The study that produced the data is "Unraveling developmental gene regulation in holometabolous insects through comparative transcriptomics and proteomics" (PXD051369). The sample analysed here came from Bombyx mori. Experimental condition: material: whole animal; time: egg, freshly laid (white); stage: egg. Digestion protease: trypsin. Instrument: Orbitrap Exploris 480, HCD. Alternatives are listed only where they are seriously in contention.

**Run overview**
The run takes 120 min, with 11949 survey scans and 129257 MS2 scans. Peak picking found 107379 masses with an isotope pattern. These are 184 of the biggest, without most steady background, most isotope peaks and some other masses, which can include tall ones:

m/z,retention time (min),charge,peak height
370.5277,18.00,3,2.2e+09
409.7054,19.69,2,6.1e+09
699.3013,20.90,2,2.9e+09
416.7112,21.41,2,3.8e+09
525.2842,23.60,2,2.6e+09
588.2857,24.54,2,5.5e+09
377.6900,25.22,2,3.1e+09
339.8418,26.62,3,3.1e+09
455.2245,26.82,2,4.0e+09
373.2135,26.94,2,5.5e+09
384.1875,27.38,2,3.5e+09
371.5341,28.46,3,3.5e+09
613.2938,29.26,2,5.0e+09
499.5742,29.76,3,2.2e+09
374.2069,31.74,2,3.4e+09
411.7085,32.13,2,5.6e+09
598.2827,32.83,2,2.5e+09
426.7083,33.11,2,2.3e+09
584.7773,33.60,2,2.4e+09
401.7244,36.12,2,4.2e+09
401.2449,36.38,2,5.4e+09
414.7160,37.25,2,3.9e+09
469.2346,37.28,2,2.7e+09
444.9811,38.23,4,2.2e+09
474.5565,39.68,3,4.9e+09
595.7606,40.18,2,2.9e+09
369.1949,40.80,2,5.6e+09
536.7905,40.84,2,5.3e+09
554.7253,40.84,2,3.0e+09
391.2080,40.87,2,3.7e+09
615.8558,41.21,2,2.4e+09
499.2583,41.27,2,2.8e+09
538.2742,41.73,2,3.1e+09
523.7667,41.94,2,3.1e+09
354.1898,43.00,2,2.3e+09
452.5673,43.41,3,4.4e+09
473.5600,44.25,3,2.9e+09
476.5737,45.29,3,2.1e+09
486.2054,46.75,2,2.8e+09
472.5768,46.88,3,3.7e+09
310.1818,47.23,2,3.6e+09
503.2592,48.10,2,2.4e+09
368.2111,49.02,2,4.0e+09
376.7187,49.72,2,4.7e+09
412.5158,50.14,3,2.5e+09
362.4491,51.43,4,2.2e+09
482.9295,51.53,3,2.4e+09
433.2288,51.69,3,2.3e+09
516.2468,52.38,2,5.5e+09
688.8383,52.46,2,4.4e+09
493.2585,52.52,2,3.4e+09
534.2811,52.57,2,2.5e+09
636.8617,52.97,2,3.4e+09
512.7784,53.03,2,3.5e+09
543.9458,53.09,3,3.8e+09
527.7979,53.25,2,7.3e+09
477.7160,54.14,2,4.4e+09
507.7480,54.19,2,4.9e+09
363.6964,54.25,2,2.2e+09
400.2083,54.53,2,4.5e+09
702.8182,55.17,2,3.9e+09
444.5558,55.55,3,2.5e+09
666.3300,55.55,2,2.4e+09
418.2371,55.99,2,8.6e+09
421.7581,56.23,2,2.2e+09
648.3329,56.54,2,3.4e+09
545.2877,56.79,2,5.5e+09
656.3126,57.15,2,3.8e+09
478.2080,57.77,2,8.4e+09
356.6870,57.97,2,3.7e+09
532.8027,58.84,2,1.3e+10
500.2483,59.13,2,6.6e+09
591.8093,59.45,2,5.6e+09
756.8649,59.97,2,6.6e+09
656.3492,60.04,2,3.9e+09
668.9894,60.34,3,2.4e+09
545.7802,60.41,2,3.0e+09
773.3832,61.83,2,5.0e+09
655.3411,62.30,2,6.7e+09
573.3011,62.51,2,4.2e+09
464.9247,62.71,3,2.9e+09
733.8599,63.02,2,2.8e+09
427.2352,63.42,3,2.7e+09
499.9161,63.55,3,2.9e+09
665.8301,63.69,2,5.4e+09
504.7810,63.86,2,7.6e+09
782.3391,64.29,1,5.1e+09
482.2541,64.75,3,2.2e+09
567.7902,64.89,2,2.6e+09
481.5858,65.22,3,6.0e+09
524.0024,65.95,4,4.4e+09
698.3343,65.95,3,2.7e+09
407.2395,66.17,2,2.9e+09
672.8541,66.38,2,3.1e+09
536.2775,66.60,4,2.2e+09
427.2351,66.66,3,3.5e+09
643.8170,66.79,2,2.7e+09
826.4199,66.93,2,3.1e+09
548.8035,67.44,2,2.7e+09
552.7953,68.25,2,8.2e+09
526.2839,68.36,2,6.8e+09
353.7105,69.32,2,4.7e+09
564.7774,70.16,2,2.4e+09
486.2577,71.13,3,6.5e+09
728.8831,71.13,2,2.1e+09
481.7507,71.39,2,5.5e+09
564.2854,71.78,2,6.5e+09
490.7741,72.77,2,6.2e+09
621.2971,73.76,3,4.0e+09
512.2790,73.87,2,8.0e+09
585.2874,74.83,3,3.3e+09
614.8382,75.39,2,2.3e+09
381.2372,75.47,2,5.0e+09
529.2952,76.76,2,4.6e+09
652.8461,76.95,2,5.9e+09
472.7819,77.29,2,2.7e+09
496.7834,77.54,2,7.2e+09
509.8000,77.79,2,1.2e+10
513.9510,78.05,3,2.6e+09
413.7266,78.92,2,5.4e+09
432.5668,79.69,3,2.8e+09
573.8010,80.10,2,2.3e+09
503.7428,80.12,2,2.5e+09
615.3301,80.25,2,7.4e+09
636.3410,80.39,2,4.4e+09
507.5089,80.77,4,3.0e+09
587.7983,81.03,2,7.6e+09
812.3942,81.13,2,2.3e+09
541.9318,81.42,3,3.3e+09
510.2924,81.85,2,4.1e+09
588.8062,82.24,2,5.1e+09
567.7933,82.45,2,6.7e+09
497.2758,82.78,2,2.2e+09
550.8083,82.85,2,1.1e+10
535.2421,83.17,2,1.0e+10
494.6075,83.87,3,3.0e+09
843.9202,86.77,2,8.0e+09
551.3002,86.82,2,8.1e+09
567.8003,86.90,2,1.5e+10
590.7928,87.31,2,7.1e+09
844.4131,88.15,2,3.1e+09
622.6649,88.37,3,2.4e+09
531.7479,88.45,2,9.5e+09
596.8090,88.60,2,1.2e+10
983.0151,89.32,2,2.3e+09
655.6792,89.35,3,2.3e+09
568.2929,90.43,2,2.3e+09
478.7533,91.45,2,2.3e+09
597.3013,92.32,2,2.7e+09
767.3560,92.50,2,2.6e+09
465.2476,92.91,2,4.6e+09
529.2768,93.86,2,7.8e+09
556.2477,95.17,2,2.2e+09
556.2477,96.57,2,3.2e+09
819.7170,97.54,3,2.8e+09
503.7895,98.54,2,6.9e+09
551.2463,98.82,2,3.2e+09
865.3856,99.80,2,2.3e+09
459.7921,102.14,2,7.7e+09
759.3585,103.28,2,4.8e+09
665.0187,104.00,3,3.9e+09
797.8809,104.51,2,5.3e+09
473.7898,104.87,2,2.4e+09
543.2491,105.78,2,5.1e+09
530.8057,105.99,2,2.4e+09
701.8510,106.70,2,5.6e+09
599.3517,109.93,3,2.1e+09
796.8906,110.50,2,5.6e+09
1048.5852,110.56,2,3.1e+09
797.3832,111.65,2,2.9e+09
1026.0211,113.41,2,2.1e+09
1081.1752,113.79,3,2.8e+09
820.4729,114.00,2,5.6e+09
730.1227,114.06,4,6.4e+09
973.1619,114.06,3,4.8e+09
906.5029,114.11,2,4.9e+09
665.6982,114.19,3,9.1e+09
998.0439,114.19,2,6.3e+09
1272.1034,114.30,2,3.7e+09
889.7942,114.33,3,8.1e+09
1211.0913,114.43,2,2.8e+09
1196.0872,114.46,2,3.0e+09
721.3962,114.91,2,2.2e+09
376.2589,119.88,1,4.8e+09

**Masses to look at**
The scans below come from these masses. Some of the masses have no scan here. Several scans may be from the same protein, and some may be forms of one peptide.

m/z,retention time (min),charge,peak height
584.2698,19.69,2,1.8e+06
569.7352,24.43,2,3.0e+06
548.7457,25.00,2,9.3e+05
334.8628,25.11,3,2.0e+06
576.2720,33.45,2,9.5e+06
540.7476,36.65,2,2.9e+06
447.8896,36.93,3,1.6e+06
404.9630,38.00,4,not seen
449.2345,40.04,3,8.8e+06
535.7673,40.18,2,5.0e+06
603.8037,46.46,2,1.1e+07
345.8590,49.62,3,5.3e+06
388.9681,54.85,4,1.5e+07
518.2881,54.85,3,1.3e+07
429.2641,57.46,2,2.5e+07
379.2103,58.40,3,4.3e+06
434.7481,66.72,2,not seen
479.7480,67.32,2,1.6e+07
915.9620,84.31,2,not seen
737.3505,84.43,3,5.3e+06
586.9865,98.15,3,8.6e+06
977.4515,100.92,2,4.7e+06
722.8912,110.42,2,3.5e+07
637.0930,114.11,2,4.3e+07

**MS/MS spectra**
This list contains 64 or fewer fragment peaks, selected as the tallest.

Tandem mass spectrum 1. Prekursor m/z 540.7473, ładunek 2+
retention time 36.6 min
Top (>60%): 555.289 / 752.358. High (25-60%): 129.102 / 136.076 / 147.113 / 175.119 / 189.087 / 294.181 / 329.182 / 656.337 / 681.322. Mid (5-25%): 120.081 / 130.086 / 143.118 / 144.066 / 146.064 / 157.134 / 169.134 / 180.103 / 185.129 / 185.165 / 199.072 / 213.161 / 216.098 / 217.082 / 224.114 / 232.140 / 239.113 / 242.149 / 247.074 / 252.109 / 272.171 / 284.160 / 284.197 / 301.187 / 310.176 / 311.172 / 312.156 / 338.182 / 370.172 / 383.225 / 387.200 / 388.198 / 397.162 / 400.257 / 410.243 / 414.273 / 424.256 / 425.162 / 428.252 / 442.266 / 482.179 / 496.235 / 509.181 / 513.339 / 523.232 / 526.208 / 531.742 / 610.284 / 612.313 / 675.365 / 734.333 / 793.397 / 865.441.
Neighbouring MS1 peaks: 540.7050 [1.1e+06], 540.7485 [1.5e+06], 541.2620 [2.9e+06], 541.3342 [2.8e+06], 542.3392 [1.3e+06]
Labelled peaks: 175.119 [y(1) +R] | 387.200 [y(3) +PD] | 555.289 [y(5) +PA] | 656.337 [y(6) +T] | 793.397 [y(7) +H] | 425.162 [b(3) +[Acetyl]-MNH] | 526.208 [b(4) +T] | 370.172 [y(3)-NH3] | 388.198 [y(7)-H2O^2+] | 509.181 [b(4)-NH3] | 146.064 [a(1)] | 397.162 [a(3)] | 531.742 [prec-H2O^2+]
Top hit: [Acetyl]-MNHTPAPDR
P(correct): 99%
Other possibilities: none
Protein: Ubiquitin carboxyl-terminal hydrolase 7 (A0A8R2C6P0)
Probable co-eluting peptide: DTIAANGEYK [z=2] - 147.113 [y(1)] | 217.082 [b(2)] | 310.176 [y(2)] | 610.284 [y(5)] | 681.322 [y(6)] | 752.358 [y(7)] | 865.441 [y(8)]

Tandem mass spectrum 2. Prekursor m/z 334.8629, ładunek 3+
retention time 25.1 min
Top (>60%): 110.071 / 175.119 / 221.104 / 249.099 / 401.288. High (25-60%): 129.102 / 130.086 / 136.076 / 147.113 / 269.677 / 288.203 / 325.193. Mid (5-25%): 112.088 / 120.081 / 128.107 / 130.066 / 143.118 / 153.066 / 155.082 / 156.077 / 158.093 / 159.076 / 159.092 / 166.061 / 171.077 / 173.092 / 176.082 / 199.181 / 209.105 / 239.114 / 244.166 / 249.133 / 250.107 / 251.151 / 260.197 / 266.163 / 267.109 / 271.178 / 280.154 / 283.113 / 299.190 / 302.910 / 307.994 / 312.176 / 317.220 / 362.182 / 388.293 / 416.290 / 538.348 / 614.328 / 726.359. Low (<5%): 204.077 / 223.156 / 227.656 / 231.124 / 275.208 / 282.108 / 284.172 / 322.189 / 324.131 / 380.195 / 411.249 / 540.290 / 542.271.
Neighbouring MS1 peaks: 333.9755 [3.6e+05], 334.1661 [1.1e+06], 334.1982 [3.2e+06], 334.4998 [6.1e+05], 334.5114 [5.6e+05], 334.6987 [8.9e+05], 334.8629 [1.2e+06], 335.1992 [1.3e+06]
Labelled peaks: 147.113 [y(1) +K] | 260.197 [y(2) +L] | 317.220 [y(3) +G] | 416.290 [y(4) +V] | 266.163 [b(2) +KH] | 129.102 [y(1)-H2O] | 130.086 [y(1)-NH3] | 726.359 [b(7)-NH3] | 110.071 [H immonium] | 136.076 [Y immonium]
Top hit: KHTGYVGLK
P(correct): 99%
Other possibilities: none
Protein: Ubiquitin carboxyl-terminal hydrolase 7 (A0A8R2C6P0)

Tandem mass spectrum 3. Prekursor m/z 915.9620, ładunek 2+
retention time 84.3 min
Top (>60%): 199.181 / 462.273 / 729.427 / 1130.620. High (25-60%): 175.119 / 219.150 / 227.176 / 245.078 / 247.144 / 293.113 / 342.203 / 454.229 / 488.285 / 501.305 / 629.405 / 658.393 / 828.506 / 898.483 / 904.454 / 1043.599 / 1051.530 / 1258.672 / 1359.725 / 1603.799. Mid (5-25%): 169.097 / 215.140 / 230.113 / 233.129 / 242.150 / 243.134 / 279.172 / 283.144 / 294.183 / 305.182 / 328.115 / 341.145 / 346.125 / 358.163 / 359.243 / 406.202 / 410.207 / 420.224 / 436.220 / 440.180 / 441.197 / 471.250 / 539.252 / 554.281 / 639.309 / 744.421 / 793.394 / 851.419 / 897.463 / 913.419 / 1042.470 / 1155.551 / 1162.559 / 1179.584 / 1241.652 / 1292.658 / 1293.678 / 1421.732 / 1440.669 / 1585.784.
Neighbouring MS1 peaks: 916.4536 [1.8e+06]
Labelled peaks: 305.182 [y(3) +GTK] | 501.305 [y(5) +PV] | 629.405 [y(6) +K] | 744.421 [y(7) +D] | 904.454 [y(8) +C[Carbamidomethyl]] | 1051.530 [y(9) +F] | 1179.584 [y(10) +Q] | 1292.658 [y(11) +L] | 1421.732 [y(12) +E] | 247.144 [b(2) +VF] | 410.207 [b(3) +Y] | 539.252 [b(4) +E] | 1162.559 [y(10)-NH3] | 219.150 [a(2)] | 440.180 [internal FYE]
Top hit: VFYELQFC[Carbamidomethyl]DKPVGTK
P(correct): 99%
Other possibilities: none
Protein: Ubiquitin carboxyl-terminal hydrolase 7 (A0A8R2C6P0)

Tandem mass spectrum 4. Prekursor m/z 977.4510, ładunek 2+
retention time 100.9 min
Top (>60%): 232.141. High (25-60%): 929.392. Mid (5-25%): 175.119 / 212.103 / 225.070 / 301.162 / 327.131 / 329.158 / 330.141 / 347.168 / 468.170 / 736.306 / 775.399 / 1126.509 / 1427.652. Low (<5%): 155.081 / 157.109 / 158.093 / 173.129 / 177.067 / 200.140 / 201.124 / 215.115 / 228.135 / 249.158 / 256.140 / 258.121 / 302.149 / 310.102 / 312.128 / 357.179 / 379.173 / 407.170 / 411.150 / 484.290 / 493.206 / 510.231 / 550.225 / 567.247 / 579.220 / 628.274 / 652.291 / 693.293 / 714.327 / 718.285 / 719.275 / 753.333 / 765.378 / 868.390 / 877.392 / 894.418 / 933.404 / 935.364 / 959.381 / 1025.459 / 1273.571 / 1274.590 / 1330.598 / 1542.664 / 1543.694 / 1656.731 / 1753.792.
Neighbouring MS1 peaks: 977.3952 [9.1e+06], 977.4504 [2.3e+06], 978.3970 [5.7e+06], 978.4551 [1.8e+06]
Labelled peaks: 175.119 [y(1) +R] | 652.291 [y(5)] | 765.378 [y(6) +L] | 894.418 [y(7) +E] | 1025.459 [y(8) +M] | 1126.509 [y(9) +T] | 1273.571 [y(10) +F] | 1330.598 [y(11) +G] | 1427.652 [y(12) +P] | 714.327 [y(12)^2+] | 1542.664 [y(13) +D] | 1656.731 [y(14) +N] | 877.392 [y(15)^2+ +P] | 201.124 [b(2) +TV] | 157.109 [y(1)-H2O] | 158.093 [y(1)-NH3] | 868.390 [y(15)-H2O^2+] | 173.129 [a(2)] | 302.149 [internal PGF] | 327.131 [internal PND] | 628.274 [internal PNDPGF]
Top hit: TVPNDPGFTMELSMQMR
P(correct): 99%
Other possibilities: none
Protein: Ubiquitin carboxyl-terminal hydrolase 7 (A0A8R2C6P0)

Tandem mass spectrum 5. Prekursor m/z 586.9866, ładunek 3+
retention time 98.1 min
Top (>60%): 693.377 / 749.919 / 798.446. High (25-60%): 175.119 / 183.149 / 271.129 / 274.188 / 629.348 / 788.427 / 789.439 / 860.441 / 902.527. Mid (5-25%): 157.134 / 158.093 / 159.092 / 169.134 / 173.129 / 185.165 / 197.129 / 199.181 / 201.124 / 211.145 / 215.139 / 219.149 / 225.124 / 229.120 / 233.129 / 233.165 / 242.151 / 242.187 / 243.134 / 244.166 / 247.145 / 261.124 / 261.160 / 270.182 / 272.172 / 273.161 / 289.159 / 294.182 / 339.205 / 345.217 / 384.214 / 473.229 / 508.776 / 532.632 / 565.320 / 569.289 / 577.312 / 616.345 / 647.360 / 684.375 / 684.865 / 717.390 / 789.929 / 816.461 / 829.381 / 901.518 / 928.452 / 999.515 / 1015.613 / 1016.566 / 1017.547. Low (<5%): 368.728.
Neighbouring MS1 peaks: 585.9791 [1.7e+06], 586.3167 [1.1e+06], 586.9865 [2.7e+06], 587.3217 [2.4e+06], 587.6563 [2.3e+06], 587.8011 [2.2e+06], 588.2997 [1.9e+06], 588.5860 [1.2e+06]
Labelled peaks: 175.119 [y(1) +R] | 577.312 [y(5)] | 289.159 [y(5)^2+] | 860.441 [y(7) +PW] | 508.776 [y(8)^2+ +R] | 565.320 [y(9)^2+ +L] | 629.348 [y(10)^2+ +Q] | 693.377 [y(11)^2+ +Q] | 749.919 [y(12)^2+ +L] | 798.446 [y(13)^2+ +P] | 532.632 [y(13)^3+] | 261.124 [b(2) +YP] | 158.093 [y(1)-NH3] | 999.515 [y(8)-NH3] | 684.375 [y(11)-H2O^2+] | 684.865 [y(11)-NH3^2+] | 789.439 [y(13)-H2O^2+] | 789.929 [y(13)-NH3^2+] | 233.129 [a(2)] | 183.149 [internal PL-CO] | 211.145 [internal PL] | 242.151 [internal LQ] | 339.205 [internal PLQ] | 159.092 [W immonium]
Top hit: YPLQQLRPWPFSAR
P(correct): 99%
Other possibilities: none
Protein: Ubiquitin carboxyl-terminal hydrolase 7 (A0A8R2C6P0)

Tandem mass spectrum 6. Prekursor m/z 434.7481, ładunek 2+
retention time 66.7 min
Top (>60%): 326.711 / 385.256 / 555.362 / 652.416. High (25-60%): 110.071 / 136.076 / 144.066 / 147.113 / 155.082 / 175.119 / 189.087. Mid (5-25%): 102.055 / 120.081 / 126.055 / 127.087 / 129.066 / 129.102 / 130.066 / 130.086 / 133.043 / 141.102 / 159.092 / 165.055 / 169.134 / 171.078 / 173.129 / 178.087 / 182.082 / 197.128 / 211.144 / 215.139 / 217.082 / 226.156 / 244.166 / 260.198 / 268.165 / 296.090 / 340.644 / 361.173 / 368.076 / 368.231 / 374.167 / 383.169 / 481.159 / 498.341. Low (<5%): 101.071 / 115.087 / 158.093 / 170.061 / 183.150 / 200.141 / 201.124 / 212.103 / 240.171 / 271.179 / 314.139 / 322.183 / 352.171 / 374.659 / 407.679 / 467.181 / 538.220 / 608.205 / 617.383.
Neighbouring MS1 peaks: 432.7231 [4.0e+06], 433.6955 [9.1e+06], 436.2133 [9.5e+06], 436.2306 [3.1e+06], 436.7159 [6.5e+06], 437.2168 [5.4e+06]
Labelled peaks: 175.119 [y(1) +R] | 385.256 [y(3) +PL] | 498.341 [y(4) +L] | 555.362 [y(5) +G] | 652.416 [y(6) +P] | 326.711 [y(6)^2+] | 217.082 [b(2) +DT] | 158.093 [y(1)-NH3] | 271.179 [y(2)-NH3] | 368.231 [y(3)-NH3] | 189.087 [a(2)] | 127.087 [internal PG-CO] | 155.082 [internal PG] | 183.150 [internal LP-CO] | 211.144 [internal LP] | 268.165 [internal PGL]
Top hit: DTPGLPLR
P(correct): 99%
Other possibilities: none
Protein: Ubiquitin carboxyl-terminal hydrolase 7 (A0A8R2C6P0)

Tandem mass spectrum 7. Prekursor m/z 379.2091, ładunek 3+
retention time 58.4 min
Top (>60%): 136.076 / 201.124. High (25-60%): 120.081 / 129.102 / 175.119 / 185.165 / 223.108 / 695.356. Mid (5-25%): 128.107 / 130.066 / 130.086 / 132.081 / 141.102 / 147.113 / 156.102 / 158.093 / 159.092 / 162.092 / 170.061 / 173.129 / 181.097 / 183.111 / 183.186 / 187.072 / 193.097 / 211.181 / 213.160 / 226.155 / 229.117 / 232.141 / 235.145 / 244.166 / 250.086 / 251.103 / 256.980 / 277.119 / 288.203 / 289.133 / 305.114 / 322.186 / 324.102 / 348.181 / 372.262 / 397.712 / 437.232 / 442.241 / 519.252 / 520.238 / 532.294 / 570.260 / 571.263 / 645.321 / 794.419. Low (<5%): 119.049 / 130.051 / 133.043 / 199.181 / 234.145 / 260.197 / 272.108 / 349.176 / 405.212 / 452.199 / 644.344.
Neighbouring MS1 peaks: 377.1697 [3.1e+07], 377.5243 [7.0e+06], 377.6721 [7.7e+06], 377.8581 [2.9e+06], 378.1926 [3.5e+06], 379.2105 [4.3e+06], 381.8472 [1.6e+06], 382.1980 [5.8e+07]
Labelled peaks: 147.113 [y(1) +K] | 244.166 [y(2) +P] | 372.262 [y(3) +K] | 532.294 [y(4) +C[Carbamidomethyl]] | 695.356 [y(5) +Y] | 348.181 [y(5)^2+] | 794.419 [y(6) +V] | 397.712 [y(6)^2+] | 229.117 [b(2) +DL] | 129.102 [y(1)-H2O] | 130.086 [y(1)-NH3] | 226.155 [y(2)-H2O] | 201.124 [a(2)] | 452.199 [internal YC[Carbamidomethyl]K] | 133.043 [C(cam) immonium] | 136.076 [Y immonium]
Top hit: DLLVYC[Carbamidomethyl]KPK
P(correct): 90%
Other possibilities: none
Protein: Ubiquitin carboxyl-terminal hydrolase 7 (A0A8R2C6P0)

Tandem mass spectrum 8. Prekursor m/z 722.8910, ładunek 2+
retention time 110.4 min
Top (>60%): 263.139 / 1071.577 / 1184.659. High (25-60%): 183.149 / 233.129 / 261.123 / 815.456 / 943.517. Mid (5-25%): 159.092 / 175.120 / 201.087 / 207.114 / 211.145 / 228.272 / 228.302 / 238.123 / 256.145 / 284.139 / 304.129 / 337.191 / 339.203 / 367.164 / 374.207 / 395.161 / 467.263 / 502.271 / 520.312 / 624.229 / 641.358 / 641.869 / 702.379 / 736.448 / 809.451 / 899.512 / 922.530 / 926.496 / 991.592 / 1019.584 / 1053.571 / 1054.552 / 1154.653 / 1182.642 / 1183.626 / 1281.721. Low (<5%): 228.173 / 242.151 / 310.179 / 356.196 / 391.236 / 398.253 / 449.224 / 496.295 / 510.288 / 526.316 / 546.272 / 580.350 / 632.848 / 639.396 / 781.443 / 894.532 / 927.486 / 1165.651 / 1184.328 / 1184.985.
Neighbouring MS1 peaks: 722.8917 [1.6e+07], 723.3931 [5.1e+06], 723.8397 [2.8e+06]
Compared with scan 5, the neutral mass is about 314.17 Da lighter. Shared peaks include that scan's b(2). Shifted by that mass, divided by the ion's charge: that scan's y(5) to 263.139 (y(2) here), y(7) to 546.272 (y(4) here), y(13)^2+ to 641.358 (y(10)^2+ here).
Labelled peaks: 263.139 [y(2) +PF] | 449.224 [y(3) +W] | 546.272 [y(4) +P] | 702.379 [y(5) +R] | 815.456 [y(6) +L] | 943.517 [y(7) +Q] | 1071.577 [y(8) +Q] | 1184.659 [y(9) +L] | 1281.721 [y(10) +P] | 641.358 [y(10)^2+] | 261.123 [b(2) +YP] | 374.207 [b(3) +L] | 502.271 [b(4) +Q] | 899.512 [b(7) +QLR] | 1182.642 [b(9) +PW] | 926.496 [y(7)-NH3] | 1054.552 [y(8)-NH3] | 632.848 [y(10)-NH3^2+] | 356.196 [b(3)-H2O] | 233.129 [a(2)] | 1154.653 [a(9)] | 183.149 [internal PL-CO] | 211.145 [internal PL] | 242.151 [internal LQ] | 256.145 [internal PW-CO] | 284.139 [internal PW] | 339.203 [internal PLQ] | 398.253 [internal QLR] | 467.263 [internal PLQQ] | 580.350 [internal PLQQL] | 736.448 [internal PLQQLR] | 159.092 [W immonium]
Top hit: YPLQQLRPWPF
P(correct): 99%
Other possibilities: none
Protein: Ubiquitin carboxyl-terminal hydrolase 7 (A0A8R2C6P0)

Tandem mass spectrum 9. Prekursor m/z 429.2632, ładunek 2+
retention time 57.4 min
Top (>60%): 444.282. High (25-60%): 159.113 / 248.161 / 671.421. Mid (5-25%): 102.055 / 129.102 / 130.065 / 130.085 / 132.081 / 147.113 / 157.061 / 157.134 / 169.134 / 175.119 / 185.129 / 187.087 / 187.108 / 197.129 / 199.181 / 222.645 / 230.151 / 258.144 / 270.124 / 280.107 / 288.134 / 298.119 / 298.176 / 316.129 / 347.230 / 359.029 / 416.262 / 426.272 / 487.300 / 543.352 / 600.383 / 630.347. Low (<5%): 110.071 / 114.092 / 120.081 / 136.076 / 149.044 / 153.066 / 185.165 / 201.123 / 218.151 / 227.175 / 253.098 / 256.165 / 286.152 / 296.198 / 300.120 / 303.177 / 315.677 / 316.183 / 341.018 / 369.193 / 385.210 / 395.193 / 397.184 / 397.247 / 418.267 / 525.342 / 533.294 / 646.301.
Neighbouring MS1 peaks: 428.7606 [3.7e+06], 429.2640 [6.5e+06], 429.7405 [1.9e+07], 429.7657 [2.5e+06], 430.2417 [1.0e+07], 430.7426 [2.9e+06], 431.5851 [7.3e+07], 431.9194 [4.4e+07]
Labelled peaks: 175.119 [y(1) +R] | 303.177 [y(2) +Q] | 416.262 [y(3) +L] | 487.300 [y(4) +A] | 600.383 [y(5) +L] | 671.421 [y(6) +A] | 187.108 [b(2) +SV] | 258.144 [b(3) +A] | 286.152 [y(2)-NH3] | 159.113 [a(2)] | 230.151 [a(3)] | 256.165 [internal ALA] | 426.272 [internal LALQ]
Top hit: SVALALQR
P(correct): 99%
Other possibilities: none
Protein: Ubiquitin carboxyl-terminal hydrolase 7 (A0A8R2C6P0)

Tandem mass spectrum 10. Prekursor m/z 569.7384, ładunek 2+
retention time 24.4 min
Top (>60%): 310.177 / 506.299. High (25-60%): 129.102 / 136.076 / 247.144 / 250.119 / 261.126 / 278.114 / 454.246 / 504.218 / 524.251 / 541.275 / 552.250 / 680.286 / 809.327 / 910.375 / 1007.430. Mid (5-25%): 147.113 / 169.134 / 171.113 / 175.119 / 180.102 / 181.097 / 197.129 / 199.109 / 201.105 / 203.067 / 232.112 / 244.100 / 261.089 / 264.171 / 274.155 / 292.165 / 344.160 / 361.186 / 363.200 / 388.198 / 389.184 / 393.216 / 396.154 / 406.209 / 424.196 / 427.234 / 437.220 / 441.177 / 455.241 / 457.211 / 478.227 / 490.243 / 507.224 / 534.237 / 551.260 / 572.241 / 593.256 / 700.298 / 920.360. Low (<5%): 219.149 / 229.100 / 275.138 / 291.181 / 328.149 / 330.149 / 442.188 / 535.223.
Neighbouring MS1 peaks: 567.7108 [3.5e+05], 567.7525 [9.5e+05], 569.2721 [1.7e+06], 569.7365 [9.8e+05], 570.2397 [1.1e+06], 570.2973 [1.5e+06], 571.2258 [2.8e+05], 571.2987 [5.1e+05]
Labelled peaks: 175.119 [y(1) +R] | 363.200 [y(3) +ST] | 478.227 [y(4) +D] | 593.256 [y(5) +D] | 680.286 [y(6) +S] | 809.327 [y(7) +E] | 910.375 [y(8) +T] | 1007.430 [y(9) +P] | 504.218 [y(9)^2+] | 229.100 [b(2) +MP] | 330.149 [b(3) +T] | 441.177 [b(4)-H2O] | 201.105 [a(2)]
Top hit: MPTESDDSTR
P(correct): 99%
Other possibilities: none
Protein: Ubiquitin carboxyl-terminal hydrolase 7 (A0A8R2C6P0)

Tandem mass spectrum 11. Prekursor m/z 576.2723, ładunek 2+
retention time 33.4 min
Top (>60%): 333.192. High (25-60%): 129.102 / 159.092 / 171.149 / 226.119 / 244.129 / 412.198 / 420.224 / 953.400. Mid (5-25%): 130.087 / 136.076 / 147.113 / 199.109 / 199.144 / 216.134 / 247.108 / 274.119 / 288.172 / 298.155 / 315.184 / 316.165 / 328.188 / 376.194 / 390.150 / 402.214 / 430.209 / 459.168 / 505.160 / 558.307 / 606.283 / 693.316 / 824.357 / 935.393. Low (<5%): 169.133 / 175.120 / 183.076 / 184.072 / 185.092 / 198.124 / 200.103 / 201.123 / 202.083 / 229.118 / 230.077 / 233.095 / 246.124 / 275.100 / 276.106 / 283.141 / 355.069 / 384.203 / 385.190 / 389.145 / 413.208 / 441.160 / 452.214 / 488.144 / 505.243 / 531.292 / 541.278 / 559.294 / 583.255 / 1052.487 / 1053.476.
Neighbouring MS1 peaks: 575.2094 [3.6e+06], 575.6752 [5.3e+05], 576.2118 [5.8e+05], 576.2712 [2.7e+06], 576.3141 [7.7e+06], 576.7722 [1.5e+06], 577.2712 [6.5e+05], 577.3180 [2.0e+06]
Labelled peaks: 175.120 [y(1) +R] | 376.194 [y(4) +GSG] | 606.283 [y(6) +TE] | 693.316 [y(7) +S] | 824.357 [y(8) +M] | 953.400 [y(9) +E] | 199.144 [b(2) +VV] | 328.188 [b(3) +E] | 935.393 [y(9)-H2O] | 171.149 [a(2)] | 184.072 [internal GSG-H2O] | 202.083 [internal GSG]
Top hit: VVEMSTEGSGR
P(correct): 99%
Other possibilities: none
Protein: Ubiquitin carboxyl-terminal hydrolase 7 (A0A8R2C6P0)

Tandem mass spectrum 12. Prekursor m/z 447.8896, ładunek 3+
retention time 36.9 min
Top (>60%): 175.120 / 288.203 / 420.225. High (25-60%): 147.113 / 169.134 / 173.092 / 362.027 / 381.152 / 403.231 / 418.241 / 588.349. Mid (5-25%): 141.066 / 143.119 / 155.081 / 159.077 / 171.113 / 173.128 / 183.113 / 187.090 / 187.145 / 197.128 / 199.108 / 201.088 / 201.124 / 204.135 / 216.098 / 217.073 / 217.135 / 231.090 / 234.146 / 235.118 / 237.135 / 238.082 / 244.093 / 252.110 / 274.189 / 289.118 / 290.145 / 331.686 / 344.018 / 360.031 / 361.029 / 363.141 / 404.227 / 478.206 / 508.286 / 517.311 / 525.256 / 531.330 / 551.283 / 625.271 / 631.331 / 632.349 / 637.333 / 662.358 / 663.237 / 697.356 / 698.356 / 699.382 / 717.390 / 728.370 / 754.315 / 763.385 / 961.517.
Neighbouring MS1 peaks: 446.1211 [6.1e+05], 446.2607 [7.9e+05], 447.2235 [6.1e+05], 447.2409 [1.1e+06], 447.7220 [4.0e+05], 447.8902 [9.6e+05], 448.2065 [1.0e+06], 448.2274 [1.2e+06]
Labelled peaks: 175.120 [y(1) +R] | 290.145 [y(2) +D] | 418.241 [y(3) +K] | 517.311 [y(4) +V] | 588.349 [y(5) +A] | 717.390 [y(6) +E] | 961.517 [y(8) +PF] | 252.110 [b(2) +HN] | 381.152 [b(3) +E] | 478.206 [b(4) +P] | 625.271 [b(5) +F] | 754.315 [b(6) +E] | 699.382 [y(6)-H2O] | 363.141 [b(3)-H2O] | 231.090 [b(4)-NH3^2+]
Top hit: HNEPFEAVKDR
P(correct): 99%
Other possibilities: none
Protein: Ubiquitin carboxyl-terminal hydrolase 7 (A0A8R2C6P0)

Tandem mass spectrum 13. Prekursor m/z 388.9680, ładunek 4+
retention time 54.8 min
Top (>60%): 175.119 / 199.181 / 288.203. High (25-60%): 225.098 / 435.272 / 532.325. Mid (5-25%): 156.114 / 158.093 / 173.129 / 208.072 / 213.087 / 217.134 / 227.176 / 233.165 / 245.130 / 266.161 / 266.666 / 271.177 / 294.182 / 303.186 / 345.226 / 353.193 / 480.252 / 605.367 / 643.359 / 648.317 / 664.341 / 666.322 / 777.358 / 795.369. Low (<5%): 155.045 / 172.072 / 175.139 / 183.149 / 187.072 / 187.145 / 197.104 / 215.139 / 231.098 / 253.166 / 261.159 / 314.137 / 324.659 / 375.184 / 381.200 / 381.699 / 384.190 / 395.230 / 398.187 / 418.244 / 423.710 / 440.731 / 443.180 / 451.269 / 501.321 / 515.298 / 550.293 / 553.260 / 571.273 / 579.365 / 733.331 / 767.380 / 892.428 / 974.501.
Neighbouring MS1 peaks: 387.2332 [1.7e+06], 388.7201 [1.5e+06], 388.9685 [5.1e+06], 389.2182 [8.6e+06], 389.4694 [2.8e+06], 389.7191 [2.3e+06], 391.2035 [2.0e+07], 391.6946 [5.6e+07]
Labelled peaks: 175.119 [y(1) +R] | 288.203 [y(2) +L] | 435.272 [y(3) +F] | 532.325 [y(4) +P] | 266.666 [y(4)^2+] | 974.501 [y(8)] | 227.176 [b(2) +LI] | 451.269 [b(4) +SH] | 579.365 [b(5) +K] | 158.093 [y(1)-NH3] | 271.177 [y(2)-NH3] | 418.244 [y(3)-NH3] | 515.298 [y(4)-NH3] | 643.359 [y(5)-H2O] | 217.134 [b(4)-H2O^2+] | 199.181 [a(2)] | 197.104 [internal SH-CO] | 213.087 [internal PD] | 225.098 [internal SH] | 231.098 [internal TE] | 233.165 [internal FL-CO] | 245.130 [internal PF] | 261.159 [internal FL] | 266.161 [internal HK] | 314.137 [internal PDT] | 353.193 [internal SHK] | 443.180 [internal PDTE]
Top hit: LISHKPDTEPFLR
P(correct): 99%
Other possibilities: none
Protein: Ubiquitin carboxyl-terminal hydrolase 7 (A0A8R2C6P0)

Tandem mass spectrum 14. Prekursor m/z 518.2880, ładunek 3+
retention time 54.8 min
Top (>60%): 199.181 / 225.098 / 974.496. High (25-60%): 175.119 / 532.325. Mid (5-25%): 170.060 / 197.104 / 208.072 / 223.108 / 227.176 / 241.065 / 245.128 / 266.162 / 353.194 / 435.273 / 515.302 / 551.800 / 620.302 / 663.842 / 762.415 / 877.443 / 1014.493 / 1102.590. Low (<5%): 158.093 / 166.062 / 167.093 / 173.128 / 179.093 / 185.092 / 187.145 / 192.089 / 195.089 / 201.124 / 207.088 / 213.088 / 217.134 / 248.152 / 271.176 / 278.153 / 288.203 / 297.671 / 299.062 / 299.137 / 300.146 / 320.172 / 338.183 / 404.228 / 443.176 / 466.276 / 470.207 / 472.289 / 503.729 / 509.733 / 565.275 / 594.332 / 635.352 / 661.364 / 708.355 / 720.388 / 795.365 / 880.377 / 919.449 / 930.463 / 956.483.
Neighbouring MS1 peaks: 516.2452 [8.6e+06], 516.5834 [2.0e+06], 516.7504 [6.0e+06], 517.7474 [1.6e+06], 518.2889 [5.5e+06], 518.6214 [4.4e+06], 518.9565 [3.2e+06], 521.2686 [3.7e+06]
Same neutral mass as scan 13, at another charge and at about the same time. The peaks in common include that scan's b(2), y(1), y(2), y(3), y(4) and y(8).
Labelled peaks: 175.119 [y(1) +R] | 288.203 [y(2) +L] | 435.273 [y(3) +F] | 532.325 [y(4) +P] | 661.364 [y(5) +E] | 762.415 [y(6) +T] | 877.443 [y(7) +D] | 974.496 [y(8) +P] | 1102.590 [y(9) +K] | 551.800 [y(9)^2+] | 663.842 [y(11)^2+ +SH] | 720.388 [y(12)^2+ +I] | 227.176 [b(2) +LI] | 158.093 [y(1)-NH3] | 271.176 [y(2)-NH3] | 515.302 [y(4)-NH3] | 956.483 [y(8)-H2O] | 217.134 [b(4)-H2O^2+] | 199.181 [a(2)] | 173.128 [internal IS-CO] | 185.092 [internal PD-CO] | 197.104 [internal SH-CO] | 201.124 [internal IS] | 207.088 [internal SH-H2O] | 213.088 [internal PD] | 225.098 [internal SH] | 245.128 [internal PF] | 266.162 [internal HK] | 320.172 [internal ISH-H2O] | 338.183 [internal ISH] | 353.194 [internal SHK] | 443.176 [internal PDTE] | 466.276 [internal ISHK]
Top hit: LISHKPDTEPFLR
P(correct): 99%
Other possibilities: none
Protein: Ubiquitin carboxyl-terminal hydrolase 7 (A0A8R2C6P0)

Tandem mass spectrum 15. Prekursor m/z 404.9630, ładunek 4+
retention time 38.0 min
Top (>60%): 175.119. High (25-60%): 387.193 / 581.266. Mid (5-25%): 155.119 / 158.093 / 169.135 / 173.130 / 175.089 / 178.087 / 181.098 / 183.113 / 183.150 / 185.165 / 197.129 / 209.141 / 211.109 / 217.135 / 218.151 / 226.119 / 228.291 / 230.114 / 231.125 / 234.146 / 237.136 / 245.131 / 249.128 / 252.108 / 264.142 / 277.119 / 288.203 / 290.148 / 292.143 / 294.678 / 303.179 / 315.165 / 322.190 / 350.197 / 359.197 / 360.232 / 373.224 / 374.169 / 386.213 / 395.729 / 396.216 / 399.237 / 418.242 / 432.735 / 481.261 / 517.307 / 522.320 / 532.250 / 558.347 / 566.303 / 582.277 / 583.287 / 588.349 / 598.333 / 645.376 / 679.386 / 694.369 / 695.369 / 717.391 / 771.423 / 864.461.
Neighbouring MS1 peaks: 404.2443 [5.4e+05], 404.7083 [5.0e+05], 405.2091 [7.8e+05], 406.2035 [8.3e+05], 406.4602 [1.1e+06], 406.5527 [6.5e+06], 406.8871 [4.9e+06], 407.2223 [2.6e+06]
Relative to scan 12, the neutral mass is about 275.18 Da heavier. The peaks in common include scan 12's y(1), y(2), y(3), y(4), y(5) and y(6).
Labelled peaks: 175.119 [y(1) +R] | 290.148 [y(2) +D] | 418.242 [y(3) +K] | 517.307 [y(4) +V] | 588.349 [y(5) +A] | 294.678 [y(5)^2+] | 717.391 [y(6) +E] | 359.197 [y(6)^2+] | 864.461 [y(7) +F] | 432.735 [y(7)^2+] | 481.261 [y(8)^2+ +P] | 264.142 [b(4)^2+] | 158.093 [y(1)-NH3] | 350.197 [y(6)-H2O^2+]
Top hit: FKHNEPFEAVKDR
P(correct): 90%
Other possibilities: none
Protein: Ubiquitin carboxyl-terminal hydrolase 7 (A0A8R2C6P0)

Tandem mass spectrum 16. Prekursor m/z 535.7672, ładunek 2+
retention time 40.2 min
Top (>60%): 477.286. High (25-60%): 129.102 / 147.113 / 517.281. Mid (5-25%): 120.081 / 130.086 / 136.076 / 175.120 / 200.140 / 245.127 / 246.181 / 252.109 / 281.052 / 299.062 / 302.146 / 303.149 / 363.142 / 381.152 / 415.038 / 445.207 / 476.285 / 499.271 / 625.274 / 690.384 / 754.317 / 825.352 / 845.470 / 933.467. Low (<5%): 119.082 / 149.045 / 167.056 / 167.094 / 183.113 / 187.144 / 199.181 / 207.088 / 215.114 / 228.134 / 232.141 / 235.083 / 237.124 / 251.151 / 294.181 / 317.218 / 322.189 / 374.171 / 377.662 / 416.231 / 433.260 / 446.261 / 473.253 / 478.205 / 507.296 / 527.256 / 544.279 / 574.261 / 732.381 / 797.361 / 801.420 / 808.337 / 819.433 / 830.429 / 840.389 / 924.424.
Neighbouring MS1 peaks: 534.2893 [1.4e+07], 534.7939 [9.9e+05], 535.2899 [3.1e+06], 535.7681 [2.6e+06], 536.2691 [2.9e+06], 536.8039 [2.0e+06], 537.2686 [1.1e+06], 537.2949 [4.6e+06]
Against scan 12, this peptide measures about 271.13 Da lighter. The peaks in common include that scan's b(2), b(3), b(4), b(5) and b(6). Moved by the same mass: that scan's y(3) to 147.113 (y(1) here), y(4) to 246.181 (y(2) here), y(5) to 317.218 (y(3) here), y(6) to 446.261 (y(4) here), y(8) to 690.384 (y(6) here).
Labelled peaks: 147.113 [y(1) +K] | 246.181 [y(2) +V] | 317.218 [y(3) +A] | 446.261 [y(4) +E] | 690.384 [y(6) +PF] | 819.433 [y(7) +E] | 933.467 [y(8) +N] | 252.109 [b(2) +HN] | 381.152 [b(3) +E] | 478.205 [b(4) +P] | 625.274 [b(5) +F] | 754.317 [b(6) +E] | 377.662 [b(6)^2+] | 825.352 [b(7) +A] | 924.424 [b(8) +V] | 129.102 [y(1)-H2O] | 130.086 [y(1)-NH3] | 801.420 [y(7)-H2O] | 235.083 [b(2)-NH3] | 363.142 [b(3)-H2O] | 797.361 [a(7)] | 527.256 [prec-NH3^2+] | 374.171 [internal EPF] | 445.207 [internal PFEA] | 544.279 [internal PFEAV] | 120.081 [F immonium]
Top hit: HNEPFEAVK
P(correct): 99%
Other possibilities: none
Protein: Ubiquitin carboxyl-terminal hydrolase 7 (A0A8R2C6P0)

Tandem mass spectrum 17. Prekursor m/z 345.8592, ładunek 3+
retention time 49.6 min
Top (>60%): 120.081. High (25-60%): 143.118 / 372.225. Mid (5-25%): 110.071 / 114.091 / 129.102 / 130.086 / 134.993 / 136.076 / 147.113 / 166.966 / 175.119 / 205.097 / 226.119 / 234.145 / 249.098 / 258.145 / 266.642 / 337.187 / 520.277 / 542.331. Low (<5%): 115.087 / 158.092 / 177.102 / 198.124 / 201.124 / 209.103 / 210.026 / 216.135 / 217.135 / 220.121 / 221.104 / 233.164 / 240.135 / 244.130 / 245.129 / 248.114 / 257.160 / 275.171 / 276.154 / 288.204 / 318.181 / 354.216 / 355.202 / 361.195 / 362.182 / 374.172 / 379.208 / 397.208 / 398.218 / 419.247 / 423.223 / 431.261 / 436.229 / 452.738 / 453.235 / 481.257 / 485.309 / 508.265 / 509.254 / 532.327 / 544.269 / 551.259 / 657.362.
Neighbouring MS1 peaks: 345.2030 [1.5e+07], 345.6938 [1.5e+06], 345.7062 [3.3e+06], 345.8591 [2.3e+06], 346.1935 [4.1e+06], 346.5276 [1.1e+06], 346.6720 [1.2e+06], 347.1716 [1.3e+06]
Labelled peaks: 147.113 [y(1) +K] | 234.145 [y(2) +S] | 397.208 [y(3) +Y] | 657.362 [y(5) +LF] | 379.208 [b(3) +IQH] | 129.102 [y(1)-H2O] | 130.086 [y(1)-NH3] | 216.135 [y(2)-H2O] | 452.738 [y(7)-H2O^2+] | 453.235 [y(7)-NH3^2+] | 361.195 [b(3)-H2O] | 362.182 [b(3)-NH3] | 436.229 [b(7)-H2O^2+] | 398.218 [internal HLF] | 110.071 [H immonium] | 120.081 [F immonium] | 136.076 [Y immonium]
Top hit: IQHLFYSK
P(correct): 99%
Other possibilities: none
Protein: Ubiquitin carboxyl-terminal hydrolase 7 (A0A8R2C6P0)

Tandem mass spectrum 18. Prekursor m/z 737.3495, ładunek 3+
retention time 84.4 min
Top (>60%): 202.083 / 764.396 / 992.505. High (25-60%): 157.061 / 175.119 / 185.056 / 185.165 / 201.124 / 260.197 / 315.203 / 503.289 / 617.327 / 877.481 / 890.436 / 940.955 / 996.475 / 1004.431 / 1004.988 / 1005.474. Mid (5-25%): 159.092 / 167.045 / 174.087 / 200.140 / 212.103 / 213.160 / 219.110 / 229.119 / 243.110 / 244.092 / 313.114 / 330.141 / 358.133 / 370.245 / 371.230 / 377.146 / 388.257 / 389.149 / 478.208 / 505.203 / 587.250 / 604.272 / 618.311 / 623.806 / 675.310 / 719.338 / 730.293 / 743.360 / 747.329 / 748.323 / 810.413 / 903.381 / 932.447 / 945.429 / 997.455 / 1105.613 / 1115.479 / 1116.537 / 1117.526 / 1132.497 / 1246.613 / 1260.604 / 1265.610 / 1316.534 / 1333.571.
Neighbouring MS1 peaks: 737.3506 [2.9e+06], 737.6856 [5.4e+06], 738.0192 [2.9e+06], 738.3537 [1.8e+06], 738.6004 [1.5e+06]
Labelled peaks: 260.197 [y(2) +LK] | 388.257 [y(3) +Q] | 503.289 [y(4) +D] | 617.327 [y(5) +N] | 764.396 [y(6) +F] | 877.481 [y(7) +I] | 992.505 [y(8) +D] | 1265.610 [y(10) +C[Carbamidomethyl]L] | 810.413 [y(13)^2+ +RPT] | 890.436 [y(14)^2+ +C[Carbamidomethyl]] | 940.955 [y(15)^2+ +T] | 1004.988 [y(16)^2+ +Q] | 202.083 [b(2) +SN] | 330.141 [b(3) +Q] | 747.329 [b(6) +TC[Carbamidomethyl]R] | 945.429 [b(8) +PT] | 1333.571 [b(11) +C[Carbamidomethyl]LD] | 370.245 [y(3)-H2O] | 371.230 [y(3)-NH3] | 932.447 [y(15)-NH3^2+] | 996.475 [y(16)-NH3^2+] | 185.056 [b(2)-NH3] | 313.114 [b(3)-NH3] | 730.293 [b(6)-NH3] | 1316.534 [b(11)-NH3] | 903.381 [b(15)-NH3^2+] | 174.087 [a(2)] | 201.124 [internal LD-CO] | 229.119 [internal LD] | 243.110 [internal NQ] | 244.092 [internal DQ] | 377.146 [internal FND] | 389.149 [internal C[Carbamidomethyl]LD] | 505.203 [internal FNDQ] | 587.250 [internal PTC[Carbamidomethyl]LD]
Top hit: SNQTC[Carbamidomethyl]RPTC[Carbamidomethyl]LDIFNDQLK
P(correct): 99%
Other possibilities: none
Protein: Ubiquitin carboxyl-terminal hydrolase 7 (A0A8R2C6P0)

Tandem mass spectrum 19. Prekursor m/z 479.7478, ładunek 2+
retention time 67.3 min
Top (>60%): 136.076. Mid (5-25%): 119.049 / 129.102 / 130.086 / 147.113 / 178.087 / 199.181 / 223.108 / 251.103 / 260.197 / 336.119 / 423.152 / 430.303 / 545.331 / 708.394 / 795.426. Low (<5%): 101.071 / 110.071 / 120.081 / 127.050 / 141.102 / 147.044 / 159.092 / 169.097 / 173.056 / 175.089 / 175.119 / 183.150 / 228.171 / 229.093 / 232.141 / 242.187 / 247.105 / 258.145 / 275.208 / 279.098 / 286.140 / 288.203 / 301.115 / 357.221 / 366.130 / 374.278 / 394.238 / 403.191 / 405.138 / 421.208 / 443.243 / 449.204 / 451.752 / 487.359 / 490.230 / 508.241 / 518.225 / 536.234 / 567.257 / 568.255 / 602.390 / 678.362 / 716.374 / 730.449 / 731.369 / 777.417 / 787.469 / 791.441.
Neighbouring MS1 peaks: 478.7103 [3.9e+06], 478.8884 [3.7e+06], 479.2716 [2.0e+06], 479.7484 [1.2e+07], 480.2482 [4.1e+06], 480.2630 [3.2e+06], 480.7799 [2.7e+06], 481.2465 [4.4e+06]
Labelled peaks: 147.113 [y(1) +K] | 260.197 [y(2) +L] | 430.303 [y(4) +GI] | 545.331 [y(5) +D] | 708.394 [y(6) +Y] | 795.426 [y(7) +S] | 251.103 [b(2) +YS] | 129.102 [y(1)-H2O] | 130.086 [y(1)-NH3] | 242.187 [y(2)-H2O] | 777.417 [y(7)-H2O] | 223.108 [a(2)] | 173.056 [internal DG] | 279.098 [internal YD] | 286.140 [internal DGI] | 336.119 [internal YDG] | 366.130 [internal SYD] | 423.152 [internal SYDG] | 449.204 [internal YDGI] | 136.076 [Y immonium]
Top hit: YSYDGILK
P(correct): 99%
Other possibilities: none
Protein: Ubiquitin carboxyl-terminal hydrolase 7 (A0A8R2C6P0)

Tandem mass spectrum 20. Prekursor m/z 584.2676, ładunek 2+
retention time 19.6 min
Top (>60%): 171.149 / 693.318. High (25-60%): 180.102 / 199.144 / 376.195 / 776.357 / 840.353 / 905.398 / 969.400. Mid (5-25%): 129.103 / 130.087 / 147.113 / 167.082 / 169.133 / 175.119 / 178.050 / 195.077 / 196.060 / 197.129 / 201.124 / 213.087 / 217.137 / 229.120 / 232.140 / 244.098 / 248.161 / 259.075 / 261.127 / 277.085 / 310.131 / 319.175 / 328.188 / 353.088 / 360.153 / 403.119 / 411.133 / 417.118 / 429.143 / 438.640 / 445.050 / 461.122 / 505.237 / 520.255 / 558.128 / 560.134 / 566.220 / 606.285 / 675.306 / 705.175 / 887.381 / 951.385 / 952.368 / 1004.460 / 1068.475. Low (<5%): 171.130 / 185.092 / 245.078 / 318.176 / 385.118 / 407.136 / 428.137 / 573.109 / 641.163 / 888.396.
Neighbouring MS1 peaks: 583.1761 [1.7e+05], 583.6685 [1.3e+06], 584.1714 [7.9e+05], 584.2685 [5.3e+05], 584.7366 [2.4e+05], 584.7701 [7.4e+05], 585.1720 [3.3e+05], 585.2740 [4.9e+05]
Relative to scan 11, this peptide measures about 15.99 Da heavier. The peaks in common include scan 11's b(2), b(3), y(1), y(4), y(6) and y(7). Shifted by that mass: scan 11's y(8) to 840.353, y(9) to 969.400.
Labelled peaks: 175.119 [y(1) +R] | 232.140 [y(2) +G] | 319.175 [y(3) +S] | 376.195 [y(4) +G] | 505.237 [y(5) +E] | 606.285 [y(6) +T] | 693.318 [y(7) +S] | 840.353 [y(8) +M[Oxidation]] | 969.400 [y(9) +E] | 199.144 [b(2) +VV] | 328.188 [b(3) +E] | 675.306 [y(7)-H2O] | 776.357 [y(8)-CH4SO] | 905.398 [y(9)-CH4SO] | 951.385 [y(9)-H2O] | 952.368 [y(9)-NH3] | 1004.460 [y(10)-CH4SO] | 171.149 [a(2)] | 201.124 [internal VE-CO] | 229.120 [internal VE] | 259.075 [internal EM[Oxidation]-H2O] | 277.085 [internal EM[Oxidation]]
Top hit: VVEM[Oxidation]STEGSGR
P(correct): 99%
Other possibilities: none
Protein: Ubiquitin carboxyl-terminal hydrolase 7 (A0A8R2C6P0)

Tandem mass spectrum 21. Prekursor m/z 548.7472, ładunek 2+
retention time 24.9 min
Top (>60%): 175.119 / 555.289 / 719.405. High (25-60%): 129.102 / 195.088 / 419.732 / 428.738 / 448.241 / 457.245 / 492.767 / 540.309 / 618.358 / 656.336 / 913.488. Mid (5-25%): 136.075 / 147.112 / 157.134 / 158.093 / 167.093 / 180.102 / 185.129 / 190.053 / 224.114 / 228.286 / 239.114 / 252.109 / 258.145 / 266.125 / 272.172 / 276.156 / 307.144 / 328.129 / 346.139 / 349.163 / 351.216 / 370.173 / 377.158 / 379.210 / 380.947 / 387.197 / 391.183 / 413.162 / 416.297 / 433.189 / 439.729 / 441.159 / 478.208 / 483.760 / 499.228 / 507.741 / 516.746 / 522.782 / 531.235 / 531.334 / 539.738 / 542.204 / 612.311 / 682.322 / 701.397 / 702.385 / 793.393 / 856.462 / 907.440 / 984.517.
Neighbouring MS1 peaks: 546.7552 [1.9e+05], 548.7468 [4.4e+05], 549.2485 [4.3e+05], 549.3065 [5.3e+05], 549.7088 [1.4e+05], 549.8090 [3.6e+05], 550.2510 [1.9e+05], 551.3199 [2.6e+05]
Compared with scan 1, this peptide measures about 16.00 Da heavier. The peaks in common include that scan's y(1), y(3), y(5), y(6) and y(7). Shifted by that mass: that scan's b(3) to 441.159, b(4) to 542.204.
Labelled peaks: 175.119 [y(1) +R] | 387.197 [y(3) +PD] | 555.289 [y(5) +PA] | 656.336 [y(6) +T] | 793.393 [y(7) +H] | 907.440 [y(8) +N] | 190.053 [b(1) +[Acetyl]-M[Oxidation]] | 441.159 [b(3) +NH] | 542.204 [b(4) +T] | 158.093 [y(1)-NH3] | 370.173 [y(3)-NH3] | 377.158 [b(3)-CH4SO] | 478.208 [b(4)-CH4SO] | 413.162 [a(3)] | 516.746 [prec-CH4SO^2+] | 539.738 [prec-H2O^2+]
Top hit: [Acetyl]-M[Oxidation]NHTPAPDR
P(correct): 99%
Other possibilities: none
Protein: Ubiquitin carboxyl-terminal hydrolase 7 (A0A8R2C6P0)

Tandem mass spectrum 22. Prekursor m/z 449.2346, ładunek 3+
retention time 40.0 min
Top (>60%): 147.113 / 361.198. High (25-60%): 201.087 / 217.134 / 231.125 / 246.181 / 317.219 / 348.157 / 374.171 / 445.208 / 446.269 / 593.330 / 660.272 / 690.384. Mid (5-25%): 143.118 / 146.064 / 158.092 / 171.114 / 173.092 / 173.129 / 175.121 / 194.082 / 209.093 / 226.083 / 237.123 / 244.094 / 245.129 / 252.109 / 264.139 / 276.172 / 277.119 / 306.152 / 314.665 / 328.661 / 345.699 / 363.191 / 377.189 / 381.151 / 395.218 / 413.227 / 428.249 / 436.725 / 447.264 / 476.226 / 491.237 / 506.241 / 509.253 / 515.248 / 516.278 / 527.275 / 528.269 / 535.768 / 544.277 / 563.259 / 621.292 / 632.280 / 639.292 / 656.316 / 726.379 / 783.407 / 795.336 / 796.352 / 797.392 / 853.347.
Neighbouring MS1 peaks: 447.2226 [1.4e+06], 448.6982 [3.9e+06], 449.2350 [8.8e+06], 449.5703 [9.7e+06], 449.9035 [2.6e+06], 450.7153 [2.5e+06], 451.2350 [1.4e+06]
Relative to scan 15, the neutral mass is about 271.14 Da lighter. Shared peaks include scan 15's b(4)^2+. Moved by the same mass, divided by the ion's charge: scan 15's y(7) to 593.330 (y(5) here), y(8)^2+ to 345.699 (y(6)^2+ here).
Labelled peaks: 147.113 [y(1) +K] | 246.181 [y(2) +V] | 317.219 [y(3) +A] | 593.330 [y(5) +FE] | 690.384 [y(6) +P] | 345.699 [y(6)^2+] | 535.768 [y(9)^2+ +HNE] | 276.172 [b(2) +FK] | 413.227 [b(3) +H] | 527.275 [b(4) +N] | 264.139 [b(4)^2+] | 656.316 [b(5) +E] | 328.661 [b(5)^2+] | 377.189 [b(6)^2+ +P] | 515.248 [b(8)^2+ +FE] | 428.249 [y(4)-H2O] | 395.218 [b(3)-H2O] | 639.292 [b(5)-NH3] | 506.241 [b(8)-H2O^2+] | 348.157 [internal FEA] | 374.171 [internal EPF] | 381.151 [internal HNE] | 445.208 [internal PFEA] | 544.277 [internal PFEAV]
Top hit: FKHNEPFEAVK
P(correct): 99%
Other possibilities: none
Protein: Ubiquitin carboxyl-terminal hydrolase 7 (A0A8R2C6P0)

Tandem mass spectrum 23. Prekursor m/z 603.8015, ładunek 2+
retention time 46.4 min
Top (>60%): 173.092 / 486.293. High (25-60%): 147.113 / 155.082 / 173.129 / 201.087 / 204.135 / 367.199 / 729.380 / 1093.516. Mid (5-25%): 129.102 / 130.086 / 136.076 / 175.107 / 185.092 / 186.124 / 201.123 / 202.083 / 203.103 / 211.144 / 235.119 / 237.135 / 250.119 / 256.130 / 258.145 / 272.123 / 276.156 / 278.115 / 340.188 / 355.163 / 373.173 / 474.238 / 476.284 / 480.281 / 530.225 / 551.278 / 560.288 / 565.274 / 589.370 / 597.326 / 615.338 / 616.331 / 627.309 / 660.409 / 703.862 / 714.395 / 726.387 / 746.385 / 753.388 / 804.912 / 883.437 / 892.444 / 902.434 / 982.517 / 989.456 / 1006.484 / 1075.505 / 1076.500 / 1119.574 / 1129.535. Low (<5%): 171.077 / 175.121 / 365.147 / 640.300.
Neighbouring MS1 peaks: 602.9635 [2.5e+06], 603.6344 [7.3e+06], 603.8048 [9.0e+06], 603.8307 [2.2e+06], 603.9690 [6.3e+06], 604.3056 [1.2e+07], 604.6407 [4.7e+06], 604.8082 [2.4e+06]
Labelled peaks: 147.113 [y(1) +K] | 276.156 [y(2) +E] | 486.293 [y(4) +PL] | 615.338 [y(5) +E] | 729.380 [y(6) +N] | 892.444 [y(7) +Y] | 1006.484 [y(8) +N] | 1093.516 [y(9) +S] | 201.123 [b(2) +IS] | 129.102 [y(1)-H2O] | 130.086 [y(1)-NH3] | 258.145 [y(2)-H2O] | 597.326 [y(5)-H2O] | 989.456 [y(8)-NH3] | 1075.505 [y(9)-H2O] | 1076.500 [y(9)-NH3] | 173.129 [a(2)] | 340.188 [internal EPL] | 365.147 [internal SNY] | 136.076 [Y immonium]
Top hit: ISNYNEPLEK
P(correct): 99%
Other possibilities: none
Protein: Ubiquitin carboxyl-terminal hydrolase 7 (A0A8R2C6P0)

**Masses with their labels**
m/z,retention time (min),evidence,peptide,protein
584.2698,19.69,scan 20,VVEM[Oxidation]STEGSGR,Ubiquitin carboxyl-terminal hydrolase 7 (A0A8R2C6P0)
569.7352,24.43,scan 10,MPTESDDSTR,Ubiquitin carboxyl-terminal hydrolase 7 (A0A8R2C6P0)
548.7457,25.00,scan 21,[Acetyl]-M[Oxidation]NHTPAPDR,Ubiquitin carboxyl-terminal hydrolase 7 (A0A8R2C6P0)
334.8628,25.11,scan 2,KHTGYVGLK,Ubiquitin carboxyl-terminal hydrolase 7 (A0A8R2C6P0)
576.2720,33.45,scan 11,VVEMSTEGSGR,Ubiquitin carboxyl-terminal hydrolase 7 (A0A8R2C6P0)
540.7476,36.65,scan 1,[Acetyl]-MNHTPAPDR,Ubiquitin carboxyl-terminal hydrolase 7 (A0A8R2C6P0)
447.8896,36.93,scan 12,HNEPFEAVKDR,Ubiquitin carboxyl-terminal hydrolase 7 (A0A8R2C6P0)
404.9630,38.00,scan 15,FKHNEPFEAVKDR,Ubiquitin carboxyl-terminal hydrolase 7 (A0A8R2C6P0)
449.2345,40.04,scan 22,FKHNEPFEAVK,Ubiquitin carboxyl-terminal hydrolase 7 (A0A8R2C6P0)
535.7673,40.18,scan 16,HNEPFEAVK,Ubiquitin carboxyl-terminal hydrolase 7 (A0A8R2C6P0)
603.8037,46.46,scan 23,ISNYNEPLEK,Ubiquitin carboxyl-terminal hydrolase 7 (A0A8R2C6P0)
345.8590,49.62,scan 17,IQHLFYSK,Ubiquitin carboxyl-terminal hydrolase 7 (A0A8R2C6P0)
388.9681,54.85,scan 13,LISHKPDTEPFLR,Ubiquitin carboxyl-terminal hydrolase 7 (A0A8R2C6P0)
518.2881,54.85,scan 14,LISHKPDTEPFLR,Ubiquitin carboxyl-terminal hydrolase 7 (A0A8R2C6P0)
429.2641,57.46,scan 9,SVALALQR,Ubiquitin carboxyl-terminal hydrolase 7 (A0A8R2C6P0)
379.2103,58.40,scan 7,DLLVYC[Carbamidomethyl]KPK,Ubiquitin carboxyl-terminal hydrolase 7 (A0A8R2C6P0)
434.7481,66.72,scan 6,DTPGLPLR,Ubiquitin carboxyl-terminal hydrolase 7 (A0A8R2C6P0)
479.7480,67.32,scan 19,YSYDGILK,Ubiquitin carboxyl-terminal hydrolase 7 (A0A8R2C6P0)
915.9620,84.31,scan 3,VFYELQFC[Carbamidomethyl]DKPVGTK,Ubiquitin carboxyl-terminal hydrolase 7 (A0A8R2C6P0)
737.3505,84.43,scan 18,SNQTC[Carbamidomethyl]RPTC[Carbamidomethyl]LDIFNDQLK,Ubiquitin carboxyl-terminal hydrolase 7 (A0A8R2C6P0)
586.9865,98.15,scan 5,YPLQQLRPWPFSAR,Ubiquitin carboxyl-terminal hydrolase 7 (A0A8R2C6P0)
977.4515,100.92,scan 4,TVPNDPGFTMELSMQMR,Ubiquitin carboxyl-terminal hydrolase 7 (A0A8R2C6P0)
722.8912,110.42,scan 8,YPLQQLRPWPF,Ubiquitin carboxyl-terminal hydrolase 7 (A0A8R2C6P0)
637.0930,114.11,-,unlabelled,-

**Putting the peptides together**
- Scans 1, 2, 3, 4, 5, 6, 7, 8, 9, 10, 11, 12, 13, 14, 15, 16, 17, 18, 19, 20, 21, 22 and 23: 20 peptides of Ubiquitin carboxyl-terminal hydrolase 7 (A0A8R2C6P0). These scans cover residues 1-9, 155-167, 169-176, 224-232, 260-292, 631-662, 760-769, 816-832, 862-886, 944-954 and 1026-1038 of its 1121 residues.